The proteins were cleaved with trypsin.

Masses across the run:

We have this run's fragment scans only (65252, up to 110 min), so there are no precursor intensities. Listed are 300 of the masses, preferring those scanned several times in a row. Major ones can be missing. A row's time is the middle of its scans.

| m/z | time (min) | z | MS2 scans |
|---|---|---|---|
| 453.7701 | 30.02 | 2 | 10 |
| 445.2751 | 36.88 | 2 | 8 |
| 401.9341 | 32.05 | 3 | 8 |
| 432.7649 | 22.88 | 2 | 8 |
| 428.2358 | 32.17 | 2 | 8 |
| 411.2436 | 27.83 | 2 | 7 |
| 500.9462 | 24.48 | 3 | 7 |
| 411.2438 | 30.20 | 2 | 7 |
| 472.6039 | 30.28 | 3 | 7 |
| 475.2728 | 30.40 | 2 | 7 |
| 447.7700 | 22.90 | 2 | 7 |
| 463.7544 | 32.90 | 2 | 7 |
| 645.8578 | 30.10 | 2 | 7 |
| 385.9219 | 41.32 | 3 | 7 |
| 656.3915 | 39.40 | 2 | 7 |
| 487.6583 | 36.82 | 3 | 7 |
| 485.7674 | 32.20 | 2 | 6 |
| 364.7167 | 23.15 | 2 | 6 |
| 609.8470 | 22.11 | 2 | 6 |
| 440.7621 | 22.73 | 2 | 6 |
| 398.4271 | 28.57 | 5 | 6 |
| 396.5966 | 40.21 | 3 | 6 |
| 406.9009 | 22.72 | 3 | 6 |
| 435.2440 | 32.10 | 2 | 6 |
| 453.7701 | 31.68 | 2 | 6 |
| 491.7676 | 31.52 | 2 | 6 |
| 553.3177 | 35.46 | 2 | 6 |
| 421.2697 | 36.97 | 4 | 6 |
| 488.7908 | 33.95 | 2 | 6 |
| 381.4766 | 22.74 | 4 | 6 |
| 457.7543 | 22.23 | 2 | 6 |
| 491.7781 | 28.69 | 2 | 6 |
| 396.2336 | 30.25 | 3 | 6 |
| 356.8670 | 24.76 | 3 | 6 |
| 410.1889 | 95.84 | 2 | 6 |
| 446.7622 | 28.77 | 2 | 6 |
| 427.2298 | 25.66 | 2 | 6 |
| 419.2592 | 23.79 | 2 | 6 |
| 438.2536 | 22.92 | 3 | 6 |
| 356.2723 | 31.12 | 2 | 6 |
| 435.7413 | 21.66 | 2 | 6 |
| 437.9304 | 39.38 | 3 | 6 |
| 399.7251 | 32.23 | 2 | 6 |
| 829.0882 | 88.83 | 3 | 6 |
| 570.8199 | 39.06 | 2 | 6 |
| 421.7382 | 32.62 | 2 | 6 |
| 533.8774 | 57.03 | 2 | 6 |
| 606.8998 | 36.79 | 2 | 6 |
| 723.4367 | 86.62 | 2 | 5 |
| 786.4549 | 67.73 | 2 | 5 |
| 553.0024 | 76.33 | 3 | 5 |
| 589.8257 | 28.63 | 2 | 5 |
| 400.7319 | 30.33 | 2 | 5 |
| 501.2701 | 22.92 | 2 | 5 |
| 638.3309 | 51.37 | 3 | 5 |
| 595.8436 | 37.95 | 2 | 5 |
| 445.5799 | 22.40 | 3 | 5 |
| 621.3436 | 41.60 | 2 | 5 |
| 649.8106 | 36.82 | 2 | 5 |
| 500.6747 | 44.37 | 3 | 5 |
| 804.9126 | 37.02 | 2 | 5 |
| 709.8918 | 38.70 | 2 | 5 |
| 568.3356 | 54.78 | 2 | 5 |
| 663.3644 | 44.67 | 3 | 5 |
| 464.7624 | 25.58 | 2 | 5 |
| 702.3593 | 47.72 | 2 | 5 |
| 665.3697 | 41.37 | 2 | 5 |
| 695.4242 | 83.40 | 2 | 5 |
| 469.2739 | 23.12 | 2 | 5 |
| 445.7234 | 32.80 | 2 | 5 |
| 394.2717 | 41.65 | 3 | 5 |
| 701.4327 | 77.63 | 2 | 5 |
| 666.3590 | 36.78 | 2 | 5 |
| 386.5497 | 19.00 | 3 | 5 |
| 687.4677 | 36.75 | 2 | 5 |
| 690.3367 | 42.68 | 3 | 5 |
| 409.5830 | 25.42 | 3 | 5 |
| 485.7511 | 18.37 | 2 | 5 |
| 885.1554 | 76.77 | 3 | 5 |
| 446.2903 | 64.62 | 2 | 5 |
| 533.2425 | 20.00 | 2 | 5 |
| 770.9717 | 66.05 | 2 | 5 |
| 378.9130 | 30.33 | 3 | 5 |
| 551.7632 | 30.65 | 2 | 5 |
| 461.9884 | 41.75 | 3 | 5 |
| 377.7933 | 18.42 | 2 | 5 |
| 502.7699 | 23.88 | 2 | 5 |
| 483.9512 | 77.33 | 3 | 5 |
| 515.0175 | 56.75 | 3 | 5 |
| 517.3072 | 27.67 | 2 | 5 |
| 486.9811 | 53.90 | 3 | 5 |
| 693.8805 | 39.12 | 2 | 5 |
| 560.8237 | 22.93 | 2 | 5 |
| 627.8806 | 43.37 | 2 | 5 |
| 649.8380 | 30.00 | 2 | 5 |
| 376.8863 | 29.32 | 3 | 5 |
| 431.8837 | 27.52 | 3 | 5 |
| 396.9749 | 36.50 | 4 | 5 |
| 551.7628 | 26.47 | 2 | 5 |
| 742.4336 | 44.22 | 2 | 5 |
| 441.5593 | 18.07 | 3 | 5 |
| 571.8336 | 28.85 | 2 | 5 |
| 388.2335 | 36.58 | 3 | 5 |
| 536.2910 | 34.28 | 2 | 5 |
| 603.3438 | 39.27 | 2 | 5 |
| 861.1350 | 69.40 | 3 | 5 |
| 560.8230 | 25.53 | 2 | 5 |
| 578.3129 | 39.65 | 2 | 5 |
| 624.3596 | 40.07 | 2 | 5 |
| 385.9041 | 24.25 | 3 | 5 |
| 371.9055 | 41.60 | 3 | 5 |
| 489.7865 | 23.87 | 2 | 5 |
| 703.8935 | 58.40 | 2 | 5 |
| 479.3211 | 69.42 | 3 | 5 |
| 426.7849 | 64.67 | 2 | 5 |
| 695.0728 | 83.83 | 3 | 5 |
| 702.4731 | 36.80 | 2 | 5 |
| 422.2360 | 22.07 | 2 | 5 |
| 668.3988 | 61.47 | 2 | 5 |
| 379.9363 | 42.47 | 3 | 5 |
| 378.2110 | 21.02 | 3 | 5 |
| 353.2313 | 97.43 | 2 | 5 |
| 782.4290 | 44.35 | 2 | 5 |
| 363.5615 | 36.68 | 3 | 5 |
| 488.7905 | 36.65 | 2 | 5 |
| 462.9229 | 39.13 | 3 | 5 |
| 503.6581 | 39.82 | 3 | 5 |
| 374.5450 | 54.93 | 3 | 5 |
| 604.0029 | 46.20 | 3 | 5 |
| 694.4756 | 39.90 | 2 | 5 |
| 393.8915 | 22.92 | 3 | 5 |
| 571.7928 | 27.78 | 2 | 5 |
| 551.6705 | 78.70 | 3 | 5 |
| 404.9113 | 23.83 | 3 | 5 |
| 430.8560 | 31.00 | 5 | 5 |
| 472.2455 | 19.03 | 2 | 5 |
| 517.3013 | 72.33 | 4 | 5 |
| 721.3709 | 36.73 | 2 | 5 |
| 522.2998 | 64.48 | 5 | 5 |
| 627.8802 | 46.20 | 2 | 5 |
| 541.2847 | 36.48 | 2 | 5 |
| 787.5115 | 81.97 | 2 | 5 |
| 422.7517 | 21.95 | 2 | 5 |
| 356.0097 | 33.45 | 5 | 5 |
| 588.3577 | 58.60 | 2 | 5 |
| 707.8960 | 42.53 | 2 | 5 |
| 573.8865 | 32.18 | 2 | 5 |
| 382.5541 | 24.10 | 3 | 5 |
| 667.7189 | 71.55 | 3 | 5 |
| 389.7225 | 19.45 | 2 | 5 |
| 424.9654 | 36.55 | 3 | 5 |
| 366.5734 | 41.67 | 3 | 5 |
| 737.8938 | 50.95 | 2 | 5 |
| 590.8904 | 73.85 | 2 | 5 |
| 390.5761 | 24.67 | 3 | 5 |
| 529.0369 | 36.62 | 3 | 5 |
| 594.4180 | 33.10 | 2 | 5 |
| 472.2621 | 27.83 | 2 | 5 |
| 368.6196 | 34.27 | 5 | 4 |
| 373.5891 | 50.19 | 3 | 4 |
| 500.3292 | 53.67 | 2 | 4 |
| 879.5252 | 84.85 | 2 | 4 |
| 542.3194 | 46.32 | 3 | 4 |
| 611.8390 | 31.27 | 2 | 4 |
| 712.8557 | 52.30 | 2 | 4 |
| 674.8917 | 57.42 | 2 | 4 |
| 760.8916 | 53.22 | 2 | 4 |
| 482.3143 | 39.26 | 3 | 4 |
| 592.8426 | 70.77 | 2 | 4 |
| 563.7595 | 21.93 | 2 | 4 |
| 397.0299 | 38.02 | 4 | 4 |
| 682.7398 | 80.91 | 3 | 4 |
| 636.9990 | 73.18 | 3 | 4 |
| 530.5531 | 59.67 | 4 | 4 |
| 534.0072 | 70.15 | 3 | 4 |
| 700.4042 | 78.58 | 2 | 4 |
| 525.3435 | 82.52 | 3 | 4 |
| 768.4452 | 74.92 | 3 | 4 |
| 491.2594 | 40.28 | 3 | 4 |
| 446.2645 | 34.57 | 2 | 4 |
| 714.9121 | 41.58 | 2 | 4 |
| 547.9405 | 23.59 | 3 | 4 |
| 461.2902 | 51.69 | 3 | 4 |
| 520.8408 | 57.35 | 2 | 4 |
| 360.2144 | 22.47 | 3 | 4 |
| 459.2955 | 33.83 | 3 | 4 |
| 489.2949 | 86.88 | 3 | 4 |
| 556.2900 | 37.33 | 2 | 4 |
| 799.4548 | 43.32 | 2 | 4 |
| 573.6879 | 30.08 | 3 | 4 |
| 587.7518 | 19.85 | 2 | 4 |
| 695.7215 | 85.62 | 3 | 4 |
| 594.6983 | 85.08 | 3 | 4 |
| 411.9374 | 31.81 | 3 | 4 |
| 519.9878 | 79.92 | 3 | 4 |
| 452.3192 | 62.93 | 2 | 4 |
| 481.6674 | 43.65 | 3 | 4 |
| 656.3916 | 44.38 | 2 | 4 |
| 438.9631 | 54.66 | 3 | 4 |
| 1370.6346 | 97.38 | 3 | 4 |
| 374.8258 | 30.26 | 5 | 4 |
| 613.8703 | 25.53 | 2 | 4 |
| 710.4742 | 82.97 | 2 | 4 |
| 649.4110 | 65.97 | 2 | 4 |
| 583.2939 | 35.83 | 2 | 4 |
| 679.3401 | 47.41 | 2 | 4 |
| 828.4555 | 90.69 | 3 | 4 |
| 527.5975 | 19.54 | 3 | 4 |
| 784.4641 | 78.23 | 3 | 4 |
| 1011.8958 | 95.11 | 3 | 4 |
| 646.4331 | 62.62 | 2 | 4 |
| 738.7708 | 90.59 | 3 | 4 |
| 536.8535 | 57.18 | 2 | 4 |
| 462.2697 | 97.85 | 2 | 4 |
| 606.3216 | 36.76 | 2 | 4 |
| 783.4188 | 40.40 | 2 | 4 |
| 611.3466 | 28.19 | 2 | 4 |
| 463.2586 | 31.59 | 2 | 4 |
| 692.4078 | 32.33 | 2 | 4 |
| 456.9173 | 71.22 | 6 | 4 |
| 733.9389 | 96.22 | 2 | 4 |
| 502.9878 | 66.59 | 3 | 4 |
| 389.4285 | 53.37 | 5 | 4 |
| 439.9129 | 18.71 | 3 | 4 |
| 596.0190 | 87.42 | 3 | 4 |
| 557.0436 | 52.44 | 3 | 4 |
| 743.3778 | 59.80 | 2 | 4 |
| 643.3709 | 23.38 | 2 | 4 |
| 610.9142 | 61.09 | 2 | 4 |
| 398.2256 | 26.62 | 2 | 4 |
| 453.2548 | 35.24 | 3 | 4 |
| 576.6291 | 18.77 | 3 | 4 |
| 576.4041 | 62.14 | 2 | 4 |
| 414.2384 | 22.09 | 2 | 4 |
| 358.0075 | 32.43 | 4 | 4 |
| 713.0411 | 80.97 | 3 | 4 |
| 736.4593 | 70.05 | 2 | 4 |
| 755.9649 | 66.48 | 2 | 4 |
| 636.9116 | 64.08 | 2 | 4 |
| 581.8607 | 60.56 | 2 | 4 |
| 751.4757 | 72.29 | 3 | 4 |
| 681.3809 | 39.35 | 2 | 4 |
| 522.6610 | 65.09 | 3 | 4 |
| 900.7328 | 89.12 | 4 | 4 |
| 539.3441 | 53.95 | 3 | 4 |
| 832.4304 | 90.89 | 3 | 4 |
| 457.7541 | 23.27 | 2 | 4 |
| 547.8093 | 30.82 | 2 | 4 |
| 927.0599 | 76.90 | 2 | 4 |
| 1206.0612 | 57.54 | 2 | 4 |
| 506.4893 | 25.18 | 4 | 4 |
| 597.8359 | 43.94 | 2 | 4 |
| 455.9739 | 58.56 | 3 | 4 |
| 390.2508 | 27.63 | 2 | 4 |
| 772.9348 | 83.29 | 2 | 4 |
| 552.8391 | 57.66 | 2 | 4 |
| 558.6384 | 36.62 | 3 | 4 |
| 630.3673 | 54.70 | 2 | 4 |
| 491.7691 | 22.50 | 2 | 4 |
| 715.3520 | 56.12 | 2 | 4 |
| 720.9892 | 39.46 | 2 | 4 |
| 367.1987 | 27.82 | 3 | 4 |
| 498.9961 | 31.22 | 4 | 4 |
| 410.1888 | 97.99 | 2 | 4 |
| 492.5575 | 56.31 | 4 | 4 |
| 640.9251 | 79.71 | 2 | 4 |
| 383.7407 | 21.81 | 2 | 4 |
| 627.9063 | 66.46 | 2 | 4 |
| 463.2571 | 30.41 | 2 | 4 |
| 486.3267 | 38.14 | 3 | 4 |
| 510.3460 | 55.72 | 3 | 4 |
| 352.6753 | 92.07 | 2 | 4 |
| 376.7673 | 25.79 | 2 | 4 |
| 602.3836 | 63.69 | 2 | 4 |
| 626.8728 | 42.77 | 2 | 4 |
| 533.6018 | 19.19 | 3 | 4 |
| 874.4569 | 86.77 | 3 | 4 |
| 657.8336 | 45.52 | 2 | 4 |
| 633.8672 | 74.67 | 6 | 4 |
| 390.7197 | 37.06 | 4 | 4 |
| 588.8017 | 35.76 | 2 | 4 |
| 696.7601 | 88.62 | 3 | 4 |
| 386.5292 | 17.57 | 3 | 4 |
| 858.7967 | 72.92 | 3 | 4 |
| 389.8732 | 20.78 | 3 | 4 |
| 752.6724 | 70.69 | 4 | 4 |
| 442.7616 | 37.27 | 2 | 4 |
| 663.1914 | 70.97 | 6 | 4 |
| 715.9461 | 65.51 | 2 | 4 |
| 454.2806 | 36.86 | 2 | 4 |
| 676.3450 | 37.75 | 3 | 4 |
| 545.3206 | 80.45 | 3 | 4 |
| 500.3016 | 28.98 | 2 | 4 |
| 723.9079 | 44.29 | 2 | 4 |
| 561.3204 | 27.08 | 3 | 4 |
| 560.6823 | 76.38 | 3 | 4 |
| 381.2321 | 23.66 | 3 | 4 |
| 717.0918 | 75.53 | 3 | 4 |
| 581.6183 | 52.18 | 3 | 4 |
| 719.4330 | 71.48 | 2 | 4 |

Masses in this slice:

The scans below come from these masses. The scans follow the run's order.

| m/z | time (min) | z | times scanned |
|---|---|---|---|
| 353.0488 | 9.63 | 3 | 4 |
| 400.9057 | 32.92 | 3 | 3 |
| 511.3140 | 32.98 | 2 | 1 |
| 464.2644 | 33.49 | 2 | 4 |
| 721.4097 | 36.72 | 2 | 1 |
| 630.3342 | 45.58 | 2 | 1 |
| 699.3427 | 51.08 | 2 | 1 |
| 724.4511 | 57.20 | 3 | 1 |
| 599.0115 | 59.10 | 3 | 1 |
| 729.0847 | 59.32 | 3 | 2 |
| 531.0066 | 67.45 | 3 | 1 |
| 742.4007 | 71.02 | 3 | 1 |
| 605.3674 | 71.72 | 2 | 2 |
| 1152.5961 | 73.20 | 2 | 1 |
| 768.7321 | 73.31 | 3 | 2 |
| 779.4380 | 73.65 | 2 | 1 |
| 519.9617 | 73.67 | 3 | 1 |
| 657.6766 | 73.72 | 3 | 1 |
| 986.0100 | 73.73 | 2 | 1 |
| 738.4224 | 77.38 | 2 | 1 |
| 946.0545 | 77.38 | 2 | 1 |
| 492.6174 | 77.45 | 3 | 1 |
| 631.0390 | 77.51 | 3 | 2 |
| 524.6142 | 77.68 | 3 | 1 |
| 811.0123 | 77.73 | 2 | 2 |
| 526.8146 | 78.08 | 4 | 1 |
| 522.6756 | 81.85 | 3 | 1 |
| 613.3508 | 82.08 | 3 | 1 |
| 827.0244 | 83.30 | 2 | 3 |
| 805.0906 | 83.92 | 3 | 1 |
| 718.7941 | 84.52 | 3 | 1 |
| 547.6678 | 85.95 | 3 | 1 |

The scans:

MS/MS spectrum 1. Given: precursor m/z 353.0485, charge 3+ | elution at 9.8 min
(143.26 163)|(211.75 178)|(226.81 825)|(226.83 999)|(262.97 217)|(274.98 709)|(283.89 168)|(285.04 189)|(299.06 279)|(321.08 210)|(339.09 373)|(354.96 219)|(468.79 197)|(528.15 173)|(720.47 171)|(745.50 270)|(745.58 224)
Interpretation: no peptide assigned

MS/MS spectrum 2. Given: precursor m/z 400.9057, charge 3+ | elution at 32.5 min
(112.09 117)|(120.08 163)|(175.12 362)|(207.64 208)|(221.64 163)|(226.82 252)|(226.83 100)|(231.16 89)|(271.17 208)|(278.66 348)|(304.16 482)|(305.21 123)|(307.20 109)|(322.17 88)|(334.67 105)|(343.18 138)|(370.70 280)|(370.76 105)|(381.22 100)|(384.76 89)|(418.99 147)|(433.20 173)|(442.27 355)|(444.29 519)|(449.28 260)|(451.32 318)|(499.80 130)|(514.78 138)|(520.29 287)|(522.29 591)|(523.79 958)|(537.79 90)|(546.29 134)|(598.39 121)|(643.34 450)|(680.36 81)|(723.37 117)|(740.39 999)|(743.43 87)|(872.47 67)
Interpretation: (tmtpro)-RPPLEER (firm, 99%)
Peak identities:
175.12	y1 +R
304.16	y2 +E
433.20	y3 +E
546.29	y4 +L
643.34	y5 +P
322.17	y5++
740.39	y6 +P
370.70	y6++
231.16	b1++ +(tmtpro)-R
384.76	b4++ +PPL
449.28	b5++ +E
723.37	y6-NH3
271.17	b2-NH3++
112.09	imm(R-NH3)
305.21	intact tag

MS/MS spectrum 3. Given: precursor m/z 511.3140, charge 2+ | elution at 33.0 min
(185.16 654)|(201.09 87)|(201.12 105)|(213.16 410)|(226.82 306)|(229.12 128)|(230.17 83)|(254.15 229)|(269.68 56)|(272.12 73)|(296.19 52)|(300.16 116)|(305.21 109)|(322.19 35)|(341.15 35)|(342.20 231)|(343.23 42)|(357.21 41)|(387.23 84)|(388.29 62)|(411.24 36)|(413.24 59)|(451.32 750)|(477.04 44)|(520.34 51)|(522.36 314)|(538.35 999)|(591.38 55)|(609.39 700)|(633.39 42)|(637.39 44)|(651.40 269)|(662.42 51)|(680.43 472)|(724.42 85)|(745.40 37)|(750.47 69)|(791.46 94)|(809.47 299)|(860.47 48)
Interpretation: LVEAASK(tmtpro) (firm, 98%)
Peak identities:
451.32	y1 +K(tmtpro)
538.35	y2 +S
609.39	y3 +A
680.43	y4 +A
809.47	y5 +E
213.16	b2 +LV
342.20	b3 +E
413.24	b4 +A
520.34	y2-H2O
591.38	y3-H2O
662.42	y4-H2O
791.46	y5-H2O
185.16	a2
201.09	internal EA
201.12	internal VE-CO
229.12	internal VE
272.12	internal EAA
300.16	internal VEA
305.21	intact tag

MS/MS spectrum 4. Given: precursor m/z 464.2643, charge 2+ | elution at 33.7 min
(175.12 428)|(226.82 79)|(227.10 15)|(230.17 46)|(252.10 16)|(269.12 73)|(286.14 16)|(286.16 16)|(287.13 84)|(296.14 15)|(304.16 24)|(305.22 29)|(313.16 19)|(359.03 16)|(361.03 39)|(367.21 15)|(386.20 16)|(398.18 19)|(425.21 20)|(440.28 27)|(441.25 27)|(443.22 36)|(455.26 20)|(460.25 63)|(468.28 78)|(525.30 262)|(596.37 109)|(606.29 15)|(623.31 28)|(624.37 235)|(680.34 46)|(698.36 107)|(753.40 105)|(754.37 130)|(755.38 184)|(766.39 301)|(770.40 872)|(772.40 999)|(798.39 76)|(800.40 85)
Interpretation: unassigned

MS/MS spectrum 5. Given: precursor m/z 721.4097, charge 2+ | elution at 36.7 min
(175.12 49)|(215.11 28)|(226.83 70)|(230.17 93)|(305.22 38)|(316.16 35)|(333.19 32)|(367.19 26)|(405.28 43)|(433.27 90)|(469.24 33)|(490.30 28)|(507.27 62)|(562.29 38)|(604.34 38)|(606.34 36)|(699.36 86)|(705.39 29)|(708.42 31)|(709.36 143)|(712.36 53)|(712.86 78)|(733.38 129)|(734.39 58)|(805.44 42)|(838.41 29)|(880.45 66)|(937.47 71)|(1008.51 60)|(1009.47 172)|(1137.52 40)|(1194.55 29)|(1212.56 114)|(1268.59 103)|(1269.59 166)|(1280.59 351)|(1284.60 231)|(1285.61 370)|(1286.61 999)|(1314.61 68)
Interpretation: (tmtpro)-SDVQAAK(tmtpro)D (fair, 65%); or something unlisted (speculative, 35%)
Peak identities:
708.42	y4
507.27	b2 +(tmtpro)-SD
606.34	b3 +V
734.39	b4 +Q
805.44	b5 +A
305.22	intact tag

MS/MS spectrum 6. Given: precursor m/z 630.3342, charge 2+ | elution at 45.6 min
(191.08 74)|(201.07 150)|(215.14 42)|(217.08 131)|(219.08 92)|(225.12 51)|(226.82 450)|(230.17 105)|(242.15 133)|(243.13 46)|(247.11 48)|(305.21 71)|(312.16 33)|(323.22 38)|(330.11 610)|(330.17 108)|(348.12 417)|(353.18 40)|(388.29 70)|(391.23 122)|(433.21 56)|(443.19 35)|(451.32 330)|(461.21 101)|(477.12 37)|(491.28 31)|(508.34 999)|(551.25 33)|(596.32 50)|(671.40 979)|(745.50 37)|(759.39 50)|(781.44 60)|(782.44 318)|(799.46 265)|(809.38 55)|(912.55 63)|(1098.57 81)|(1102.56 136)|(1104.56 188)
Interpretation: MSELQYGK(tmtpro) (firm, 99%)
Peak identities:
451.32	y1 +K(tmtpro)
508.34	y2 +G
671.40	y3 +Y
799.46	y4 +Q
912.55	y5 +L
219.08	b2 +MS
348.12	b3 +E
461.21	b4 +L
782.44	y4-NH3
201.07	b2-H2O
330.11	b3-H2O
443.19	b4-H2O
191.08	a2
433.21	a4
215.14	internal EL-CO
217.08	internal SE
225.12	internal EL-H2O
242.15	internal LQ
243.13	internal EL
312.16	internal SEL-H2O
330.17	internal SEL
305.21	intact tag

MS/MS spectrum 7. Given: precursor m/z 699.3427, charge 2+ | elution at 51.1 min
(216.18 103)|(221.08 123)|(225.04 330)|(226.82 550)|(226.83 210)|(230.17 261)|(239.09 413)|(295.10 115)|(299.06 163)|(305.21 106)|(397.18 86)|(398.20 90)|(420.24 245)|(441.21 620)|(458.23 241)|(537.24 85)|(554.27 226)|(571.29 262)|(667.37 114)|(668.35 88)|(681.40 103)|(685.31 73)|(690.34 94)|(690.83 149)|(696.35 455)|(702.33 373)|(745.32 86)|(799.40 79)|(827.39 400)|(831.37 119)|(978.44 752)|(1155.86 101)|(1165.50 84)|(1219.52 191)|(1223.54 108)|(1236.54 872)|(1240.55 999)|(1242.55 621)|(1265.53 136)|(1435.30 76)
Interpretation: (tmtpro)-DFEMPANNR (firm, 99%)
Peak identities:
571.29	y5
702.33	y6 +M
831.37	y7 +E
978.44	y8 +F
420.24	b1 +(tmtpro)-D
696.35	b3 +FE
827.39	b4 +M
554.27	y5-NH3
685.31	y6-NH3
668.35	a3
799.40	a4
690.34	precursor-H2O++
690.83	precursor-NH3++
397.18	internal PANN
305.21	intact tag

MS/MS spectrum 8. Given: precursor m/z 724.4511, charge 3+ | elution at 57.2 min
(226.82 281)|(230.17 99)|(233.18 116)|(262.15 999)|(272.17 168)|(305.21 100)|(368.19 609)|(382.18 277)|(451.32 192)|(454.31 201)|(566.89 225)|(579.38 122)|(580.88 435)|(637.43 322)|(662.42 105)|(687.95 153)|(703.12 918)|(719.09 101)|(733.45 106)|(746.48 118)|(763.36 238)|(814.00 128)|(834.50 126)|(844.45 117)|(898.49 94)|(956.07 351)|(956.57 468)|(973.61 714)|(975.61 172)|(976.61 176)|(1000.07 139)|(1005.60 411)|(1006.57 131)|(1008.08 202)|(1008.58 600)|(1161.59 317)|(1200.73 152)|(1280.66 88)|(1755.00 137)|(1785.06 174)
Interpretation: (tmtpro)-GIK(tmtpro)PGVITAM(ox)QK(tmtpro) (good, 90%)
Peak identities:
451.32	y1 +K(tmtpro)
579.38	y2 +Q
454.31	b3++ +(tmtpro)-GIK(tmtpro)
580.88	b6++ +PGV
637.43	b7++ +I
687.95	b8++ +T
662.42	y3-CH4SO
733.45	y4-CH4SO
834.50	y5-CH4SO
1200.73	y9-CH4SO
703.12	precursor-CH4SO+++
305.21	intact tag

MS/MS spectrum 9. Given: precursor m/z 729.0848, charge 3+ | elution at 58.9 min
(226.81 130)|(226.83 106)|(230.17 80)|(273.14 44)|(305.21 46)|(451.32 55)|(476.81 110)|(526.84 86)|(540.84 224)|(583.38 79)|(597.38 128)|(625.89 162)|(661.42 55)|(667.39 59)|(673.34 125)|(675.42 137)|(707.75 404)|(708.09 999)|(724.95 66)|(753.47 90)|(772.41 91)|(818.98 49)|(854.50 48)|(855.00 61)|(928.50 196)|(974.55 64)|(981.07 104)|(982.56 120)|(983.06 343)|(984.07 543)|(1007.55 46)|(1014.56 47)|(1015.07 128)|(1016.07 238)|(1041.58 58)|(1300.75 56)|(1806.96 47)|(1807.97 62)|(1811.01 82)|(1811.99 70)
Interpretation: (tmtpro)-SK(tmtpro)QQIGVVGMAVM(ox)GR (good, 90%); or (tmtpro)-SK(tmtpro)QQIGVVGM(ox)AVMGR (speculative, 5%)
Peak identities under the best match:
476.81	b3++ +(tmtpro)-SK(tmtpro)Q
540.84	b4++ +Q
597.38	b5++ +I
625.89	b6++ +G
675.42	b7++ +V
724.95	b8++ +V
753.47	b9++ +G
818.98	b10++ +M
854.50	b11++ +A
673.34	y7-CH4SO
772.41	y8-CH4SO
928.50	y10-CH4SO
1041.58	y11-CH4SO
707.75	precursor-CH4SO+++
305.21	intact tag
708.09	precursor-CH4SO+++ M+1
855.00	b11++ M+1

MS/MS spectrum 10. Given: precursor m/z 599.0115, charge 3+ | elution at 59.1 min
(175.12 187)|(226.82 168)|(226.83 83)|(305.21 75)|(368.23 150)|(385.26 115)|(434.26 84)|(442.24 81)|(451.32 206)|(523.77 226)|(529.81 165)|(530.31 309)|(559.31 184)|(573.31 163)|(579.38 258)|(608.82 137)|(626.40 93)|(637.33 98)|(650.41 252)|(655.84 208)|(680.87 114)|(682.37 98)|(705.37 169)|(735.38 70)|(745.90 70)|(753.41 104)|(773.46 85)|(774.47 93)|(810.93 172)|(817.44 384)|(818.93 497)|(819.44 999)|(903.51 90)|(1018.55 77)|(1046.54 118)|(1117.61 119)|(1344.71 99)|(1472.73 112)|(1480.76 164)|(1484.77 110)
Interpretation: (tmtpro)-RFSMGYVAGAK(tmtpro) (firm, 99%)
Peak identities:
451.32	y1 +K(tmtpro)
579.38	y3 +GA
650.41	y4 +A
442.24	b5++
1046.54	b6 +Y
523.77	b6++
573.31	b7++ +V
608.82	b8++ +A
637.33	b9++ +G
1344.71	b10 +A
1018.55	a6
305.21	intact tag
Another precursor seems to contribute: (tmtpro)-EVSDREFAAVPIR (3+), giving y1 175.12, y3 385.26, y6 626.40, b4 735.38, y7 773.46

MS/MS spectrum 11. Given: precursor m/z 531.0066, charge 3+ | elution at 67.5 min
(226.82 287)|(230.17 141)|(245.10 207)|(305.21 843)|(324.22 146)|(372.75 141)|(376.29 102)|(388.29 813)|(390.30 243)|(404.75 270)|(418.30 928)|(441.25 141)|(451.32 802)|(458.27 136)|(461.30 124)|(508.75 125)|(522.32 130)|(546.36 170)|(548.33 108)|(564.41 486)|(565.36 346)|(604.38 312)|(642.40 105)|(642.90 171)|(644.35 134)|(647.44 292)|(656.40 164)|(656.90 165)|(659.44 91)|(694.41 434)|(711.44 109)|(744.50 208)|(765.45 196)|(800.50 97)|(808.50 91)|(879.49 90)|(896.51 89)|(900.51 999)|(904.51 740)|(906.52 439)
Interpretation: (tmtpro)-LQLTPSPVK(tmtpro) (good, 85%); or (tmtpro)-LQLTSPPVK(tmtpro) (speculative, 5%)
Peak identities under the best match:
451.32	y1 +K(tmtpro)
647.44	y3 +PV
324.22	y3++
418.30	b1 +(tmtpro)-L
546.36	b2 +Q
659.44	b3 +L
390.30	a1
305.21	intact tag
Another precursor seems to contribute: (tmtpro)-IFEANK(tmtpro)PM(ox)LK(tmtpro) (4+), giving y2 564.41, b2 565.36, b3 694.41, y3 711.44, b4 765.45, y4 808.50, b5 879.49

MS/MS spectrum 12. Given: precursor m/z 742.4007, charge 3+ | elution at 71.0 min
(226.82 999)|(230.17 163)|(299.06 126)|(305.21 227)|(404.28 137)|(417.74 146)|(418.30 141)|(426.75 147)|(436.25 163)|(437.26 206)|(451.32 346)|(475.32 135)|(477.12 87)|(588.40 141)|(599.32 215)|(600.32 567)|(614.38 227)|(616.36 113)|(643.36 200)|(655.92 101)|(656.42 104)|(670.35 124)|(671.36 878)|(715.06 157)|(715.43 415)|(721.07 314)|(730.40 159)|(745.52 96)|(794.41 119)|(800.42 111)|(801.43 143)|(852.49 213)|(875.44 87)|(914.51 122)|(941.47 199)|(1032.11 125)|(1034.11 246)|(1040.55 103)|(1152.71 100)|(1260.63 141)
Interpretation: (tmtpro)-LM(ox)DGGFVYGIHTYK(tmtpro) (firm, 99%)
Peak identities:
451.32	y1 +K(tmtpro)
614.38	y2 +Y
715.43	y3 +T
852.49	y4 +H
426.75	y4++
418.30	b1 +(tmtpro)-L
794.41	b5
941.47	b6 +F
1040.55	b7 +V
1260.63	b9 +YG
417.74	y4-H2O++
616.36	b3-CH4SO
721.07	precursor-CH4SO+++
305.21	intact tag

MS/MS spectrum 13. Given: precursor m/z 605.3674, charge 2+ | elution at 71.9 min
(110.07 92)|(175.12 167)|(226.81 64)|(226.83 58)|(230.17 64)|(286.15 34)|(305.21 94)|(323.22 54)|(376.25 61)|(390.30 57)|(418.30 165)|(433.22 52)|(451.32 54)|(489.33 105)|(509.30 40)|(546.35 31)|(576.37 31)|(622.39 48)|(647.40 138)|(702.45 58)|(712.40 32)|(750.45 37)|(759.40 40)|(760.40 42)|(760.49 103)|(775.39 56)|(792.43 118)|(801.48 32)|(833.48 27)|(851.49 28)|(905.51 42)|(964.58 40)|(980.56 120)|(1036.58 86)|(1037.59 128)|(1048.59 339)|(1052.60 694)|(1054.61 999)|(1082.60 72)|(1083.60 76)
Interpretation: (tmtpro)-IGTAIFGAR (firm, 99%)
Peak identities:
175.12	y1 +R
792.43	y8
418.30	b1 +(tmtpro)-I
576.37	b3 +GT
647.40	b4 +A
760.49	b5 +I
964.58	b7 +FG
286.15	y3-NH3
433.22	y4-NH3
390.30	a1
305.21	intact tag

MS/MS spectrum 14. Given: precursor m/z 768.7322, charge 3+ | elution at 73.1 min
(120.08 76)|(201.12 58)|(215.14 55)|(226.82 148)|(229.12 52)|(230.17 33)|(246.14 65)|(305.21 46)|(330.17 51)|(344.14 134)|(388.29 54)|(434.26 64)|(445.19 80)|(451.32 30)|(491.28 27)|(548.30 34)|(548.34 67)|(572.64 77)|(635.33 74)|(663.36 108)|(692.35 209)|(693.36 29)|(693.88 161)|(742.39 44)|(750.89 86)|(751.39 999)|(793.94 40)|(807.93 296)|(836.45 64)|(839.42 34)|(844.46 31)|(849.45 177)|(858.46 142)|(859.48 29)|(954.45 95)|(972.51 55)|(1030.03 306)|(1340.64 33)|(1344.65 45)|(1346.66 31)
Interpretation: (tmtpro)-EGGSGFDK(tmtpro)DITLDDLN (firm, 99%)
Peak identities:
246.14	y2 +LN
434.26	b1 +(tmtpro)-E
491.28	b2 +G
548.30	b3 +G
635.33	b4 +S
692.35	b5 +G
839.42	b6 +F
954.45	b7 +D
693.88	b8++ +K(tmtpro)
751.39	b9++ +D
807.93	b10++ +I
858.46	b11++ +T
972.51	b13++ +LD
1030.03	b14++ +D
229.12	y2-NH3
344.14	y3-NH3
742.39	b9-H2O++
849.45	b11-H2O++
215.14	internal IT
330.17	internal DIT
445.19	internal TLDD
663.36	internal DK(tmtpro)D
120.08	imm(F)
305.21	intact tag

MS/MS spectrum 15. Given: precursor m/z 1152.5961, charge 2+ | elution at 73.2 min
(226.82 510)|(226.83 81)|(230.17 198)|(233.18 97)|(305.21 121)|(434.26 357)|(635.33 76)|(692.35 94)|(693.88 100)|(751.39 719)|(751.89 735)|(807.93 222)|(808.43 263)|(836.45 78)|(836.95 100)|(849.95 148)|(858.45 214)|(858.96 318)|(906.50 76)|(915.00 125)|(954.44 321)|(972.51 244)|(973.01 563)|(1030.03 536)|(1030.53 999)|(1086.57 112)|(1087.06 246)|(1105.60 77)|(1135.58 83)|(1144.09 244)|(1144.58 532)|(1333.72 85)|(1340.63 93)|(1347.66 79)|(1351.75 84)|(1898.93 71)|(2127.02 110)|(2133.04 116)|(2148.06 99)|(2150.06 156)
Same neutral mass as scan 14, in a different charge state and at about the same time. Recurring here: that scan's b5, b7, b8++, b9++, b10++, b11++, b13++ and b14++.
Interpretation: (tmtpro)-EGGSGFDK(tmtpro)DITLDDLN (firm, 99%)
Peak identities:
434.26	b1 +(tmtpro)-E
635.33	b4 +GGS
692.35	b5 +G
954.44	b7 +FD
693.88	b8++ +K(tmtpro)
751.39	b9++ +D
807.93	b10++ +I
858.45	b11++ +T
915.00	b12++ +L
972.51	b13++ +D
1030.03	b14++ +D
1086.57	b15++ +L
1333.72	y9-NH3
1144.09	precursor-NH3++
305.21	intact tag
751.89	b9++ M+1
808.43	b10++ M+1
858.96	b11++ M+1
973.01	b13++ M+1
1030.53	b14++ M+1
1087.06	b15++ M+1
1144.58	precursor-NH3++ M+1

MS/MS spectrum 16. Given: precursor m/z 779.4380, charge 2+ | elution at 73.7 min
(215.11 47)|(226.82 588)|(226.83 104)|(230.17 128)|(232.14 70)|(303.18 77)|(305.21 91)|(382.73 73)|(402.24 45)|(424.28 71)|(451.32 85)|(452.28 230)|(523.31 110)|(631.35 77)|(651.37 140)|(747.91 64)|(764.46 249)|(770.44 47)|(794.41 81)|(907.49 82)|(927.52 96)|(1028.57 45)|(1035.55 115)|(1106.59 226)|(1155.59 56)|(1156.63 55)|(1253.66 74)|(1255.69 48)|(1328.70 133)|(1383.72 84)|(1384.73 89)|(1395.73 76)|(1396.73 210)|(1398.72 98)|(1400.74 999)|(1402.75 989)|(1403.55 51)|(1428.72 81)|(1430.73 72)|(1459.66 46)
Interpretation: (tmtpro)-FAQLYTQVAGR (firm, 99%)
Peak identities:
232.14	y2 +GR
303.18	y3 +A
402.24	y4 +V
631.35	y6 +TQ
794.41	y7 +Y
907.49	y8 +L
1035.55	y9 +Q
1106.59	y10 +A
452.28	b1 +(tmtpro)-F
523.31	b2 +A
651.37	b3 +Q
764.46	b4 +L
927.52	b5 +Y
1028.57	b6 +T
1156.63	b7 +Q
1255.69	b8 +V
215.11	y2-NH3
424.28	a1
770.44	precursor-H2O++
305.21	intact tag

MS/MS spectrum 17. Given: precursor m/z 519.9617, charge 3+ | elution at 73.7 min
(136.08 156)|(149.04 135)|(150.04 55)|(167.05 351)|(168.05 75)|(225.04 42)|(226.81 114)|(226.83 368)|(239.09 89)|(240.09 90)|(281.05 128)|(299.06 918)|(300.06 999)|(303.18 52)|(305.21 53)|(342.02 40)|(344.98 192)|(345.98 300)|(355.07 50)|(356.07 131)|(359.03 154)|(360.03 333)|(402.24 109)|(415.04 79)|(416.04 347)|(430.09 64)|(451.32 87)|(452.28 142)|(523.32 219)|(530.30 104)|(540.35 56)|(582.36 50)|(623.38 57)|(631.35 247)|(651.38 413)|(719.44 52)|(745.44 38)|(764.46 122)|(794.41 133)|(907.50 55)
Same neutral mass as scan 16, in a different charge state and at about the same time. The peaks in common include scan 16's b2, b3, b4, y3, y4, y6, y7 and y8.
Interpretation: (tmtpro)-FAQLYTQVAGR (firm, 99%)
Peak identities:
303.18	y3 +AGR
402.24	y4 +V
530.30	y5 +Q
631.35	y6 +T
794.41	y7 +Y
907.50	y8 +L
452.28	b1 +(tmtpro)-F
523.32	b2 +A
651.38	b3 +Q
764.46	b4 +L
623.38	a3
136.08	imm(Y)
305.21	intact tag

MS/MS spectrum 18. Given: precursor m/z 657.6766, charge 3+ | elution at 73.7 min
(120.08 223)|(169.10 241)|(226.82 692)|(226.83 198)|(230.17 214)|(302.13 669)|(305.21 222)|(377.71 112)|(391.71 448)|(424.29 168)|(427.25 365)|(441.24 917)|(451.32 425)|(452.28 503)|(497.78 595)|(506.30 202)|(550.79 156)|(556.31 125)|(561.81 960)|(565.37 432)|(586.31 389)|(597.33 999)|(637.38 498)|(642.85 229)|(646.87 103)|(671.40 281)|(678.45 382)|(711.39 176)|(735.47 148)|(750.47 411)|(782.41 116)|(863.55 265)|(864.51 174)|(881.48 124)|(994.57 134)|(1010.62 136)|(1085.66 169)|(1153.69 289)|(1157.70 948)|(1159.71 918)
Interpretation: (tmtpro)-HGGPEVLQAVEFTPAD (firm, 99%)
Peak identities:
302.13	y3 +PAD
556.31	b3 +(tmtpro)-HGG
782.41	b5 +PE
391.71	b5++
881.48	b6 +V
441.24	b6++
994.57	b7 +L
497.78	b7++
561.81	b8++ +Q
597.33	b9++ +A
646.87	b10++ +V
711.39	b11++ +E
120.08	imm(F)
305.21	intact tag

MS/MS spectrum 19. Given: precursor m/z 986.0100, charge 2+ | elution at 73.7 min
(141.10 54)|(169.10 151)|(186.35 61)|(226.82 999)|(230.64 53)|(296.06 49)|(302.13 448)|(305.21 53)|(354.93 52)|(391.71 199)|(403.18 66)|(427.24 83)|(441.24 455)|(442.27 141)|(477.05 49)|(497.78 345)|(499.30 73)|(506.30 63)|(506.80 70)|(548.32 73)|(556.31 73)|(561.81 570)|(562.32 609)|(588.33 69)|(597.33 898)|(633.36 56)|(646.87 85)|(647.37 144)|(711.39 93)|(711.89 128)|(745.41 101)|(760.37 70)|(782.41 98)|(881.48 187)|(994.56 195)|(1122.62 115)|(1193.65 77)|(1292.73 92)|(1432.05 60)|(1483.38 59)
Same neutral mass as scan 18, in a different charge state and at about the same time. The peaks in common include scan 18's b5, b6, b7, b8++, b9++, b10++, b11++ and y3.
Interpretation: (tmtpro)-HGGPEVLQAVEFTPAD (firm, 99%)
Peak identities:
302.13	y3 +PAD
403.18	y4 +T
442.27	b1 +(tmtpro)-H
499.30	b2 +G
556.31	b3 +G
782.41	b5 +PE
881.48	b6 +V
994.56	b7 +L
1122.62	b8 +Q
561.81	b8++
1193.65	b9 +A
597.33	b9++
1292.73	b10 +V
646.87	b10++
711.39	b11++ +E
588.33	b9-H2O++
141.10	internal PA-CO
169.10	internal PA
305.21	intact tag
562.32	b8++ M+1
711.89	b11++ M+1

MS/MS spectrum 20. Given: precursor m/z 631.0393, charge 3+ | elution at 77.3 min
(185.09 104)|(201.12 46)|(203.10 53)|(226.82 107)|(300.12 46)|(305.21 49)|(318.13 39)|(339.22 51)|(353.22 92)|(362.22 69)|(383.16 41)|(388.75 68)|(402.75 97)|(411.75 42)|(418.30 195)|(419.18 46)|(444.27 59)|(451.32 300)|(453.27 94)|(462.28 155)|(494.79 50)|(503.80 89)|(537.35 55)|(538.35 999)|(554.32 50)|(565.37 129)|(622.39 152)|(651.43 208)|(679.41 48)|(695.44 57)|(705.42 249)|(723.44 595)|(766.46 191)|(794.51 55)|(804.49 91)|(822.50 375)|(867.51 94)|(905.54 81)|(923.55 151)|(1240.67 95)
Interpretation: (tmtpro)-LFGTVTTTDISK(tmtpro) (firm, 99%)
Peak identities:
451.32	y1 +K(tmtpro)
538.35	y2 +S
651.43	y3 +I
766.46	y4 +D
867.51	y5 +T
418.30	b1 +(tmtpro)-L
565.37	b2 +F
622.39	b3 +G
723.44	b4 +T
822.50	b5 +V
923.55	b6 +T
1240.67	b9 +TTD
705.42	b4-H2O
804.49	b5-H2O
905.54	b6-H2O
695.44	a4
794.51	a5
185.09	internal TT-H2O
201.12	internal TV
203.10	internal TT
300.12	internal TTD-H2O
318.13	internal TTD
419.18	internal TTTD
305.21	intact tag

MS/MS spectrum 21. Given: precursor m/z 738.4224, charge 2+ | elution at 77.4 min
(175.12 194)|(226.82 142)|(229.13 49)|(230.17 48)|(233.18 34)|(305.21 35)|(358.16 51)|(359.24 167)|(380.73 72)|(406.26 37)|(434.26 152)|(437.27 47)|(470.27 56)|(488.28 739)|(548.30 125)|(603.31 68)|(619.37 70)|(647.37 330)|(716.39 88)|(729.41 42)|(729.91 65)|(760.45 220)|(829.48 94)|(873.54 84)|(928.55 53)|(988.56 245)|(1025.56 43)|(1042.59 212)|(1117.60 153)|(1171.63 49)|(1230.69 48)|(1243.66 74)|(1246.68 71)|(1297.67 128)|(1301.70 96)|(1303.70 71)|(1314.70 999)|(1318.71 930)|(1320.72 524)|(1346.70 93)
Interpretation: (tmtpro)-ENVILDELAR (firm, 99%)
Peak identities:
175.12	y1 +R
359.24	y3 +LA
488.28	y4 +E
603.31	y5 +D
716.39	y6 +L
829.48	y7 +I
928.55	y8 +V
1042.59	y9 +N
434.26	b1 +(tmtpro)-E
548.30	b2 +N
647.37	b3 +V
760.45	b4 +I
873.54	b5 +L
988.56	b6 +D
1117.60	b7 +E
1230.69	b8 +L
229.13	y2-NH3
470.27	y4-H2O
1025.56	y9-NH3
406.26	a1
619.37	a3
729.41	precursor-H2O++
729.91	precursor-NH3++
358.16	internal LDE
305.21	intact tag

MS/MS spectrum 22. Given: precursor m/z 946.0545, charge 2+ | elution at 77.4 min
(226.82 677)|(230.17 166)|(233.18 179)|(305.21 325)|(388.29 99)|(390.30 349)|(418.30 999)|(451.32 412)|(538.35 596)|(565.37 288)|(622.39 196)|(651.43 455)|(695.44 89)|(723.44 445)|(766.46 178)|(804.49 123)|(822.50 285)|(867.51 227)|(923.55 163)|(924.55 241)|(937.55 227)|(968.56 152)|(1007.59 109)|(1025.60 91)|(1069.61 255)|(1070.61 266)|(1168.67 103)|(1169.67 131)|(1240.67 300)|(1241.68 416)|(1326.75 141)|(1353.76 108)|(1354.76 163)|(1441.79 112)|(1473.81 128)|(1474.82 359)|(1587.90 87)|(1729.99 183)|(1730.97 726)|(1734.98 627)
The same neutral mass as scan 20, in a different charge state and at about the same time. Recurring here: scan 20's b5, b6, b9, y1, y2, y3, y4 and y5.
Interpretation: (tmtpro)-LFGTVTTTDISK(tmtpro) (firm, 99%)
Peak identities:
451.32	y1 +K(tmtpro)
538.35	y2 +S
651.43	y3 +I
766.46	y4 +D
867.51	y5 +T
968.56	y6 +T
1069.61	y7 +T
1168.67	y8 +V
1326.75	y10 +GT
1473.81	y11 +F
418.30	b1 +(tmtpro)-L
565.37	b2 +F
622.39	b3 +G
723.44	b4 +T
822.50	b5 +V
923.55	b6 +T
1240.67	b9 +TTD
1353.76	b10 +I
804.49	b5-H2O
390.30	a1
695.44	a4
305.21	intact tag
1070.61	y7 M+1
1169.67	y8 M+1
1241.68	b9 M+1
1354.76	b10 M+1

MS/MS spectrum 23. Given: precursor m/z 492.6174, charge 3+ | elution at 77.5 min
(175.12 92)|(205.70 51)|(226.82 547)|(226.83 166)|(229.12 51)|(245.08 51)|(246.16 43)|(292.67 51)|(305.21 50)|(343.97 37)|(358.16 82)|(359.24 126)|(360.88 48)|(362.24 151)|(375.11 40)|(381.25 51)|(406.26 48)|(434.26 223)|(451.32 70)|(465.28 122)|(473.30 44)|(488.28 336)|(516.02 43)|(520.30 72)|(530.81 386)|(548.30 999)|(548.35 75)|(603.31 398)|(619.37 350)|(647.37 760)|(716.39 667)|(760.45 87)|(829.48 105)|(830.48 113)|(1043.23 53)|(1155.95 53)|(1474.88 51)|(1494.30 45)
Same neutral mass as scan 21, at another charge and at about the same time. The peaks in common include that scan's b3, b4, y1, y3, y4, y5, y6 and y7.
Interpretation: (tmtpro)-ENVILDELAR (firm, 99%)
Peak identities:
175.12	y1 +R
246.16	y2 +A
359.24	y3 +L
488.28	y4 +E
603.31	y5 +D
716.39	y6 +L
829.48	y7 +I
434.26	b1 +(tmtpro)-E
548.30	b2 +N
647.37	b3 +V
760.45	b4 +I
406.26	a1
520.30	a2
619.37	a3
229.12	internal LD
245.08	internal DE
358.16	internal LDE
305.21	intact tag
830.48	y7 M+1

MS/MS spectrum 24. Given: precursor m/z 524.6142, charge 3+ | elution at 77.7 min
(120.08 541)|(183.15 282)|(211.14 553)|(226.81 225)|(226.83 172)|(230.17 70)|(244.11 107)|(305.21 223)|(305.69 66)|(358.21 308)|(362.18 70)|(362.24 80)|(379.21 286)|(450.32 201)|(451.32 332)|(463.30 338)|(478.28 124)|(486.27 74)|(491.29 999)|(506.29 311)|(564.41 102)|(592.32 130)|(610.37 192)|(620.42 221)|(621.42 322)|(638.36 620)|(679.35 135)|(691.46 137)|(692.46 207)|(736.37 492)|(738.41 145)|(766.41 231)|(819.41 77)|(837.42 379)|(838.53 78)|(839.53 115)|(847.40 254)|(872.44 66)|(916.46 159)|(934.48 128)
Interpretation: (tmtpro)-WFPTGSNVGFR (firm, 99%)
Peak identities:
379.21	y3 +GFR
478.28	y4 +V
592.32	y5 +N
679.35	y6 +S
736.37	y7 +G
837.42	y8 +T
934.48	y9 +P
491.29	b1 +(tmtpro)-W
638.36	b2 +F
362.18	y3-NH3
819.41	y8-H2O
916.46	y9-H2O
463.30	a1
610.37	a2
120.08	imm(F)
305.21	intact tag

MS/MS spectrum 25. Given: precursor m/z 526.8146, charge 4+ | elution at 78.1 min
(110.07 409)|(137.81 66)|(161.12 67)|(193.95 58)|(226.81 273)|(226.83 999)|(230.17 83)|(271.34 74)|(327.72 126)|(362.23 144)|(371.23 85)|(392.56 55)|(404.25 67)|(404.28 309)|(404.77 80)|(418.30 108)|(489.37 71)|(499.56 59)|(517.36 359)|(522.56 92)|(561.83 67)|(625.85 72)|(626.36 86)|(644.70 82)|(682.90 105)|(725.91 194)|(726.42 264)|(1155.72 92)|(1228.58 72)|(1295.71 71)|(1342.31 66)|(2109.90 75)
Interpretation: (tmtpro)-VLHSLEQALSK(tmtpro)DR (good, 90%)
Peak identities:
625.85	y8++
725.91	y10++ +SL
404.28	b1 +(tmtpro)-V
517.36	b2 +L
327.72	b3++ +H
371.23	b4++ +S
362.23	b4-H2O++
682.90	b10-H2O++
489.37	a2
522.56	precursor-NH3++++
110.07	imm(H)
626.36	y8++ M+1
726.42	y10++ M+1

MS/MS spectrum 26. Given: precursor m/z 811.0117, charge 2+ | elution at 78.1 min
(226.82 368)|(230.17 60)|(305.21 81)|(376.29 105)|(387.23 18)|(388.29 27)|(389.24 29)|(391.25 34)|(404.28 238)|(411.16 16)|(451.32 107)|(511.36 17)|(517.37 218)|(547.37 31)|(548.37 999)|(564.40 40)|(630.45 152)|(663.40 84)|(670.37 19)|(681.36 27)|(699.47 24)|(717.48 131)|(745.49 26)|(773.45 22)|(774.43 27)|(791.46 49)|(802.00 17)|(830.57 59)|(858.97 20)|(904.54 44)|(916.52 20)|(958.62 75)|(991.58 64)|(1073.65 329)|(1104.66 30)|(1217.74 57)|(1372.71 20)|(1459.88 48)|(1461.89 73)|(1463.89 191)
Interpretation: (tmtpro)-VLLSLQDPK(tmtpro) (firm, 99%)
Peak identities:
451.32	y1 +K(tmtpro)
548.37	y2 +P
663.40	y3 +D
791.46	y4 +Q
904.54	y5 +L
991.58	y6 +S
1104.66	y7 +L
1217.74	y8 +L
404.28	b1 +(tmtpro)-V
517.37	b2 +L
630.45	b3 +L
717.48	b4 +S
830.57	b5 +L
958.62	b6 +Q
1073.65	b7 +D
773.45	y4-H2O
774.43	y4-NH3
699.47	b4-H2O
376.29	a1
802.00	precursor-H2O++
305.21	intact tag

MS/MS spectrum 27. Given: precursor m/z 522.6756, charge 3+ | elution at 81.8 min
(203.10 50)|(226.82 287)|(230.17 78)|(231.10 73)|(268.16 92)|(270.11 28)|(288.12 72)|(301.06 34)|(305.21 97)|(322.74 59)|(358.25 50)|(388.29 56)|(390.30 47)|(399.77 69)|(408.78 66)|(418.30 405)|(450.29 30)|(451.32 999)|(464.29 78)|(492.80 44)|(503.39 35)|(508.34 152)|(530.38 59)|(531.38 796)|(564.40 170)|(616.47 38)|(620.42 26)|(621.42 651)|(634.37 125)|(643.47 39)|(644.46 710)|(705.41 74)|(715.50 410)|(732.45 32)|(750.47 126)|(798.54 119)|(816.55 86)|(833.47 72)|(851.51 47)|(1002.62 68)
Interpretation: (tmtpro)-LILATEGLK(tmtpro) (firm, 99%)
Peak identities:
451.32	y1 +K(tmtpro)
564.40	y2 +L
621.42	y3 +G
750.47	y4 +E
851.51	y5 +T
418.30	b1 +(tmtpro)-L
531.38	b2 +I
644.46	b3 +L
715.50	b4 +A
816.55	b5 +T
1002.62	b7 +EG
732.45	y4-H2O
798.54	b5-H2O
390.30	a1
503.39	a2
616.47	a3
203.10	internal TE-CO
231.10	internal TE
270.11	internal TEG-H2O
288.12	internal TEG
305.21	intact tag

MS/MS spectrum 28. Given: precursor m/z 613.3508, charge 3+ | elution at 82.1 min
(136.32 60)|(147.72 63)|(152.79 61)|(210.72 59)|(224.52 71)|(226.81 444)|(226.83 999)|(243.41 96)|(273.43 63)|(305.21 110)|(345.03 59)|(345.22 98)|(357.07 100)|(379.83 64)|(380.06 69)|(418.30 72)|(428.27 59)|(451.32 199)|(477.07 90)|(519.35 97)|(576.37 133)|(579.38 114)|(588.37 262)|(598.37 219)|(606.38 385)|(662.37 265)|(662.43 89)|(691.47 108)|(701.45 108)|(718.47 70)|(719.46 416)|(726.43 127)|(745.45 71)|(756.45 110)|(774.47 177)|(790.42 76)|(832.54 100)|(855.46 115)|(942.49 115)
Interpretation: (tmtpro)-LTSLLSEQGIM(ox)VAR (firm, 99%)
Peak identities:
345.22	y3 +VAR
662.37	y6 +GIM(ox)
790.42	y7 +Q
418.30	b1 +(tmtpro)-L
519.35	b2 +T
606.38	b3 +S
719.46	b4 +L
832.54	b5 +L
598.37	y6-CH4SO
726.43	y7-CH4SO
855.46	y8-CH4SO
942.49	y9-CH4SO
588.37	b3-H2O
701.45	b4-H2O
691.47	a4
305.21	intact tag

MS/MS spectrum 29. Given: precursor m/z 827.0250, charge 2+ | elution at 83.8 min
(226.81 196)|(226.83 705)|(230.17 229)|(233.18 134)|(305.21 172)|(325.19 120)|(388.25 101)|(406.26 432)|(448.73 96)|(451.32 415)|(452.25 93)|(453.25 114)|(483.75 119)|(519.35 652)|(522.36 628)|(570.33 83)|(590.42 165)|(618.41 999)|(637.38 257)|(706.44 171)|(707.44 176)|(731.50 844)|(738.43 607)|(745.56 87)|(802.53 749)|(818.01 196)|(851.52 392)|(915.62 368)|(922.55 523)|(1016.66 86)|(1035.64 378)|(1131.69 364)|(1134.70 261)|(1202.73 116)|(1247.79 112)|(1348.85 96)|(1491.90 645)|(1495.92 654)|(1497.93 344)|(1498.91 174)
Interpretation: (tmtpro)-TLVLALTDAK(tmtpro) (firm, 99%)
Peak identities:
451.32	y1 +K(tmtpro)
522.36	y2 +A
637.38	y3 +D
738.43	y4 +T
851.52	y5 +L
922.55	y6 +A
1035.64	y7 +L
1134.70	y8 +V
1247.79	y9 +L
406.26	b1 +(tmtpro)-T
519.35	b2 +L
618.41	b3 +V
731.50	b4 +L
802.53	b5 +A
915.62	b6 +L
1016.66	b7 +T
1131.69	b8 +D
1202.73	b9 +A
590.42	a3
818.01	precursor-H2O++
305.21	intact tag

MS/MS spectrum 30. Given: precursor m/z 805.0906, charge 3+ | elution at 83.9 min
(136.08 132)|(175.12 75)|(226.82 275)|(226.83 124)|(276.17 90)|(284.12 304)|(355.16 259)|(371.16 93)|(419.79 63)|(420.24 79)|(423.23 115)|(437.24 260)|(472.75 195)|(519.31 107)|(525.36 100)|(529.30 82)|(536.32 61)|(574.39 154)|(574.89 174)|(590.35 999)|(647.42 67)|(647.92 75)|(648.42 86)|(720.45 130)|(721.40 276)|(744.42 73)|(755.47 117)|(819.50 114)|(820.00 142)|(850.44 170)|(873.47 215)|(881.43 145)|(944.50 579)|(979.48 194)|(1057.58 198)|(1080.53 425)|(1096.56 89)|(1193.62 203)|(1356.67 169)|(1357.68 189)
Interpretation: (tmtpro)-DVAPGEAIYITEEGQLFTR (firm, 99%)
Peak identities:
175.12	y1 +R
276.17	y2 +T
423.23	y3 +F
536.32	y4 +L
721.40	y6 +GQ
850.44	y7 +E
979.48	y8 +E
1080.53	y9 +T
1193.62	y10 +I
1356.67	y11 +Y
420.24	b1 +(tmtpro)-D
519.31	b2 +V
590.35	b3 +A
744.42	b5 +PG
873.47	b6 +E
944.50	b7 +A
1057.58	b8 +I
284.12	internal PGE
355.16	internal APGE
136.08	imm(Y)
1357.68	y11 M+1

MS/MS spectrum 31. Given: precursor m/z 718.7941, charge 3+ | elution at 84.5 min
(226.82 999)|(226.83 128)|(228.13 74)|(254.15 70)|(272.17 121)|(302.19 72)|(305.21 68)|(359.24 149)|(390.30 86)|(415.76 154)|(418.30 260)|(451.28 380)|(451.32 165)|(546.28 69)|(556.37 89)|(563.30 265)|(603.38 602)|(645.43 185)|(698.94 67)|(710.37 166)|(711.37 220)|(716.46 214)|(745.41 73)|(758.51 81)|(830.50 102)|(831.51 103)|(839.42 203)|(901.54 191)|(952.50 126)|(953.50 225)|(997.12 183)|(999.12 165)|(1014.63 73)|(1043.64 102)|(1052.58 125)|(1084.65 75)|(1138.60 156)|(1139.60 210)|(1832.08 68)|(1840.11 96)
Interpretation: (tmtpro)-ILNIAVDDLK(tmtpro)K(tmtpro) (good, 90%)
Peak identities:
451.32	y1 +K(tmtpro)
556.37	y4++ +DLK(tmtpro)
698.94	y7++ +AVD
418.30	b1 +(tmtpro)-I
645.43	b3 +LN
758.51	b4 +I
1043.64	b7 +AVD
390.30	a1
305.21	intact tag

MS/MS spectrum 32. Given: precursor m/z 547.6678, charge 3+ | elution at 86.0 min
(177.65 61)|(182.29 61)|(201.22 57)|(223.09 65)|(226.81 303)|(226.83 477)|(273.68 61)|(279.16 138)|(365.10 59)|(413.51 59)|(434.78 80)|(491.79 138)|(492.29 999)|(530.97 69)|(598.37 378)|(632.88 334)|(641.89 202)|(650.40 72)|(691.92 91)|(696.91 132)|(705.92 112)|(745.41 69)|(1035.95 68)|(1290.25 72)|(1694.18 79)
Interpretation: (tmtpro)-MK(tmtpro)DLVSQLV (fair, 80%); or something unlisted (speculative, 20%)
Peak identities:
434.78	b2++ +(tmtpro)-MK(tmtpro)
492.29	b3++ +D
598.37	b5++ +LV
641.89	b6++ +S
705.92	b7++ +Q
632.88	b6-H2O++
696.91	b7-H2O++

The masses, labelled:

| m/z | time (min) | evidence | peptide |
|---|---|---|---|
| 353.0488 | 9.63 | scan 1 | not assigned |
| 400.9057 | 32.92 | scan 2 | (tmtpro)-RPPLEER |
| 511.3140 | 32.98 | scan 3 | LVEAASK(tmtpro) |
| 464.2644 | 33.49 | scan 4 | not assigned |
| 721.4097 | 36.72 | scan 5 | (tmtpro)-SDVQAAK(tmtpro)D (uncertain) |
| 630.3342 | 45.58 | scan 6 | MSELQYGK(tmtpro) |
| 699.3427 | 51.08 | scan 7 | (tmtpro)-DFEMPANNR |
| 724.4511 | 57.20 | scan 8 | (tmtpro)-GIK(tmtpro)PGVITAM(ox)QK(tmtpro) |
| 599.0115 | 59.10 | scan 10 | (tmtpro)-RFSMGYVAGAK(tmtpro) |
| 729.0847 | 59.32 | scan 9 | (tmtpro)-SK(tmtpro)QQIGVVGMAVM(ox)GR (site uncertain) |
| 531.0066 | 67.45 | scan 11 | (tmtpro)-LQLTPSPVK(tmtpro) |
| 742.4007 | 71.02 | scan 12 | (tmtpro)-LM(ox)DGGFVYGIHTYK(tmtpro) |
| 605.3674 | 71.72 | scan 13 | (tmtpro)-IGTAIFGAR |
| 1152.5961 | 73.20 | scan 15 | (tmtpro)-EGGSGFDK(tmtpro)DITLDDLN |
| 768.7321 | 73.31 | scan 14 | (tmtpro)-EGGSGFDK(tmtpro)DITLDDLN |
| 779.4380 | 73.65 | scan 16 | (tmtpro)-FAQLYTQVAGR |
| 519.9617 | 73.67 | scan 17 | (tmtpro)-FAQLYTQVAGR |
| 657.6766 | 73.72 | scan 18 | (tmtpro)-HGGPEVLQAVEFTPAD |
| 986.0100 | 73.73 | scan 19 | (tmtpro)-HGGPEVLQAVEFTPAD |
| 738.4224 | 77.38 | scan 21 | (tmtpro)-ENVILDELAR |
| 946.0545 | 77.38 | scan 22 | (tmtpro)-LFGTVTTTDISK(tmtpro) |
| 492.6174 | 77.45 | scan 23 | (tmtpro)-ENVILDELAR |
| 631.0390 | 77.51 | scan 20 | (tmtpro)-LFGTVTTTDISK(tmtpro) |
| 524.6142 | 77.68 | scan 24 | (tmtpro)-WFPTGSNVGFR |
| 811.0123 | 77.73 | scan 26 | (tmtpro)-VLLSLQDPK(tmtpro) |
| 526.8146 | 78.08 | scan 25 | (tmtpro)-VLHSLEQALSK(tmtpro)DR |
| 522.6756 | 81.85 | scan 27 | (tmtpro)-LILATEGLK(tmtpro) |
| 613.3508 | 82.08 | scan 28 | (tmtpro)-LTSLLSEQGIM(ox)VAR |
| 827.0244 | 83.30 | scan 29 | (tmtpro)-TLVLALTDAK(tmtpro) |
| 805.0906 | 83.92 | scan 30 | (tmtpro)-DVAPGEAIYITEEGQLFTR |
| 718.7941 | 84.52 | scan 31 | (tmtpro)-ILNIAVDDLK(tmtpro)K(tmtpro) |
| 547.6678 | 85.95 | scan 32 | (tmtpro)-MK(tmtpro)DLVSQLV (uncertain) |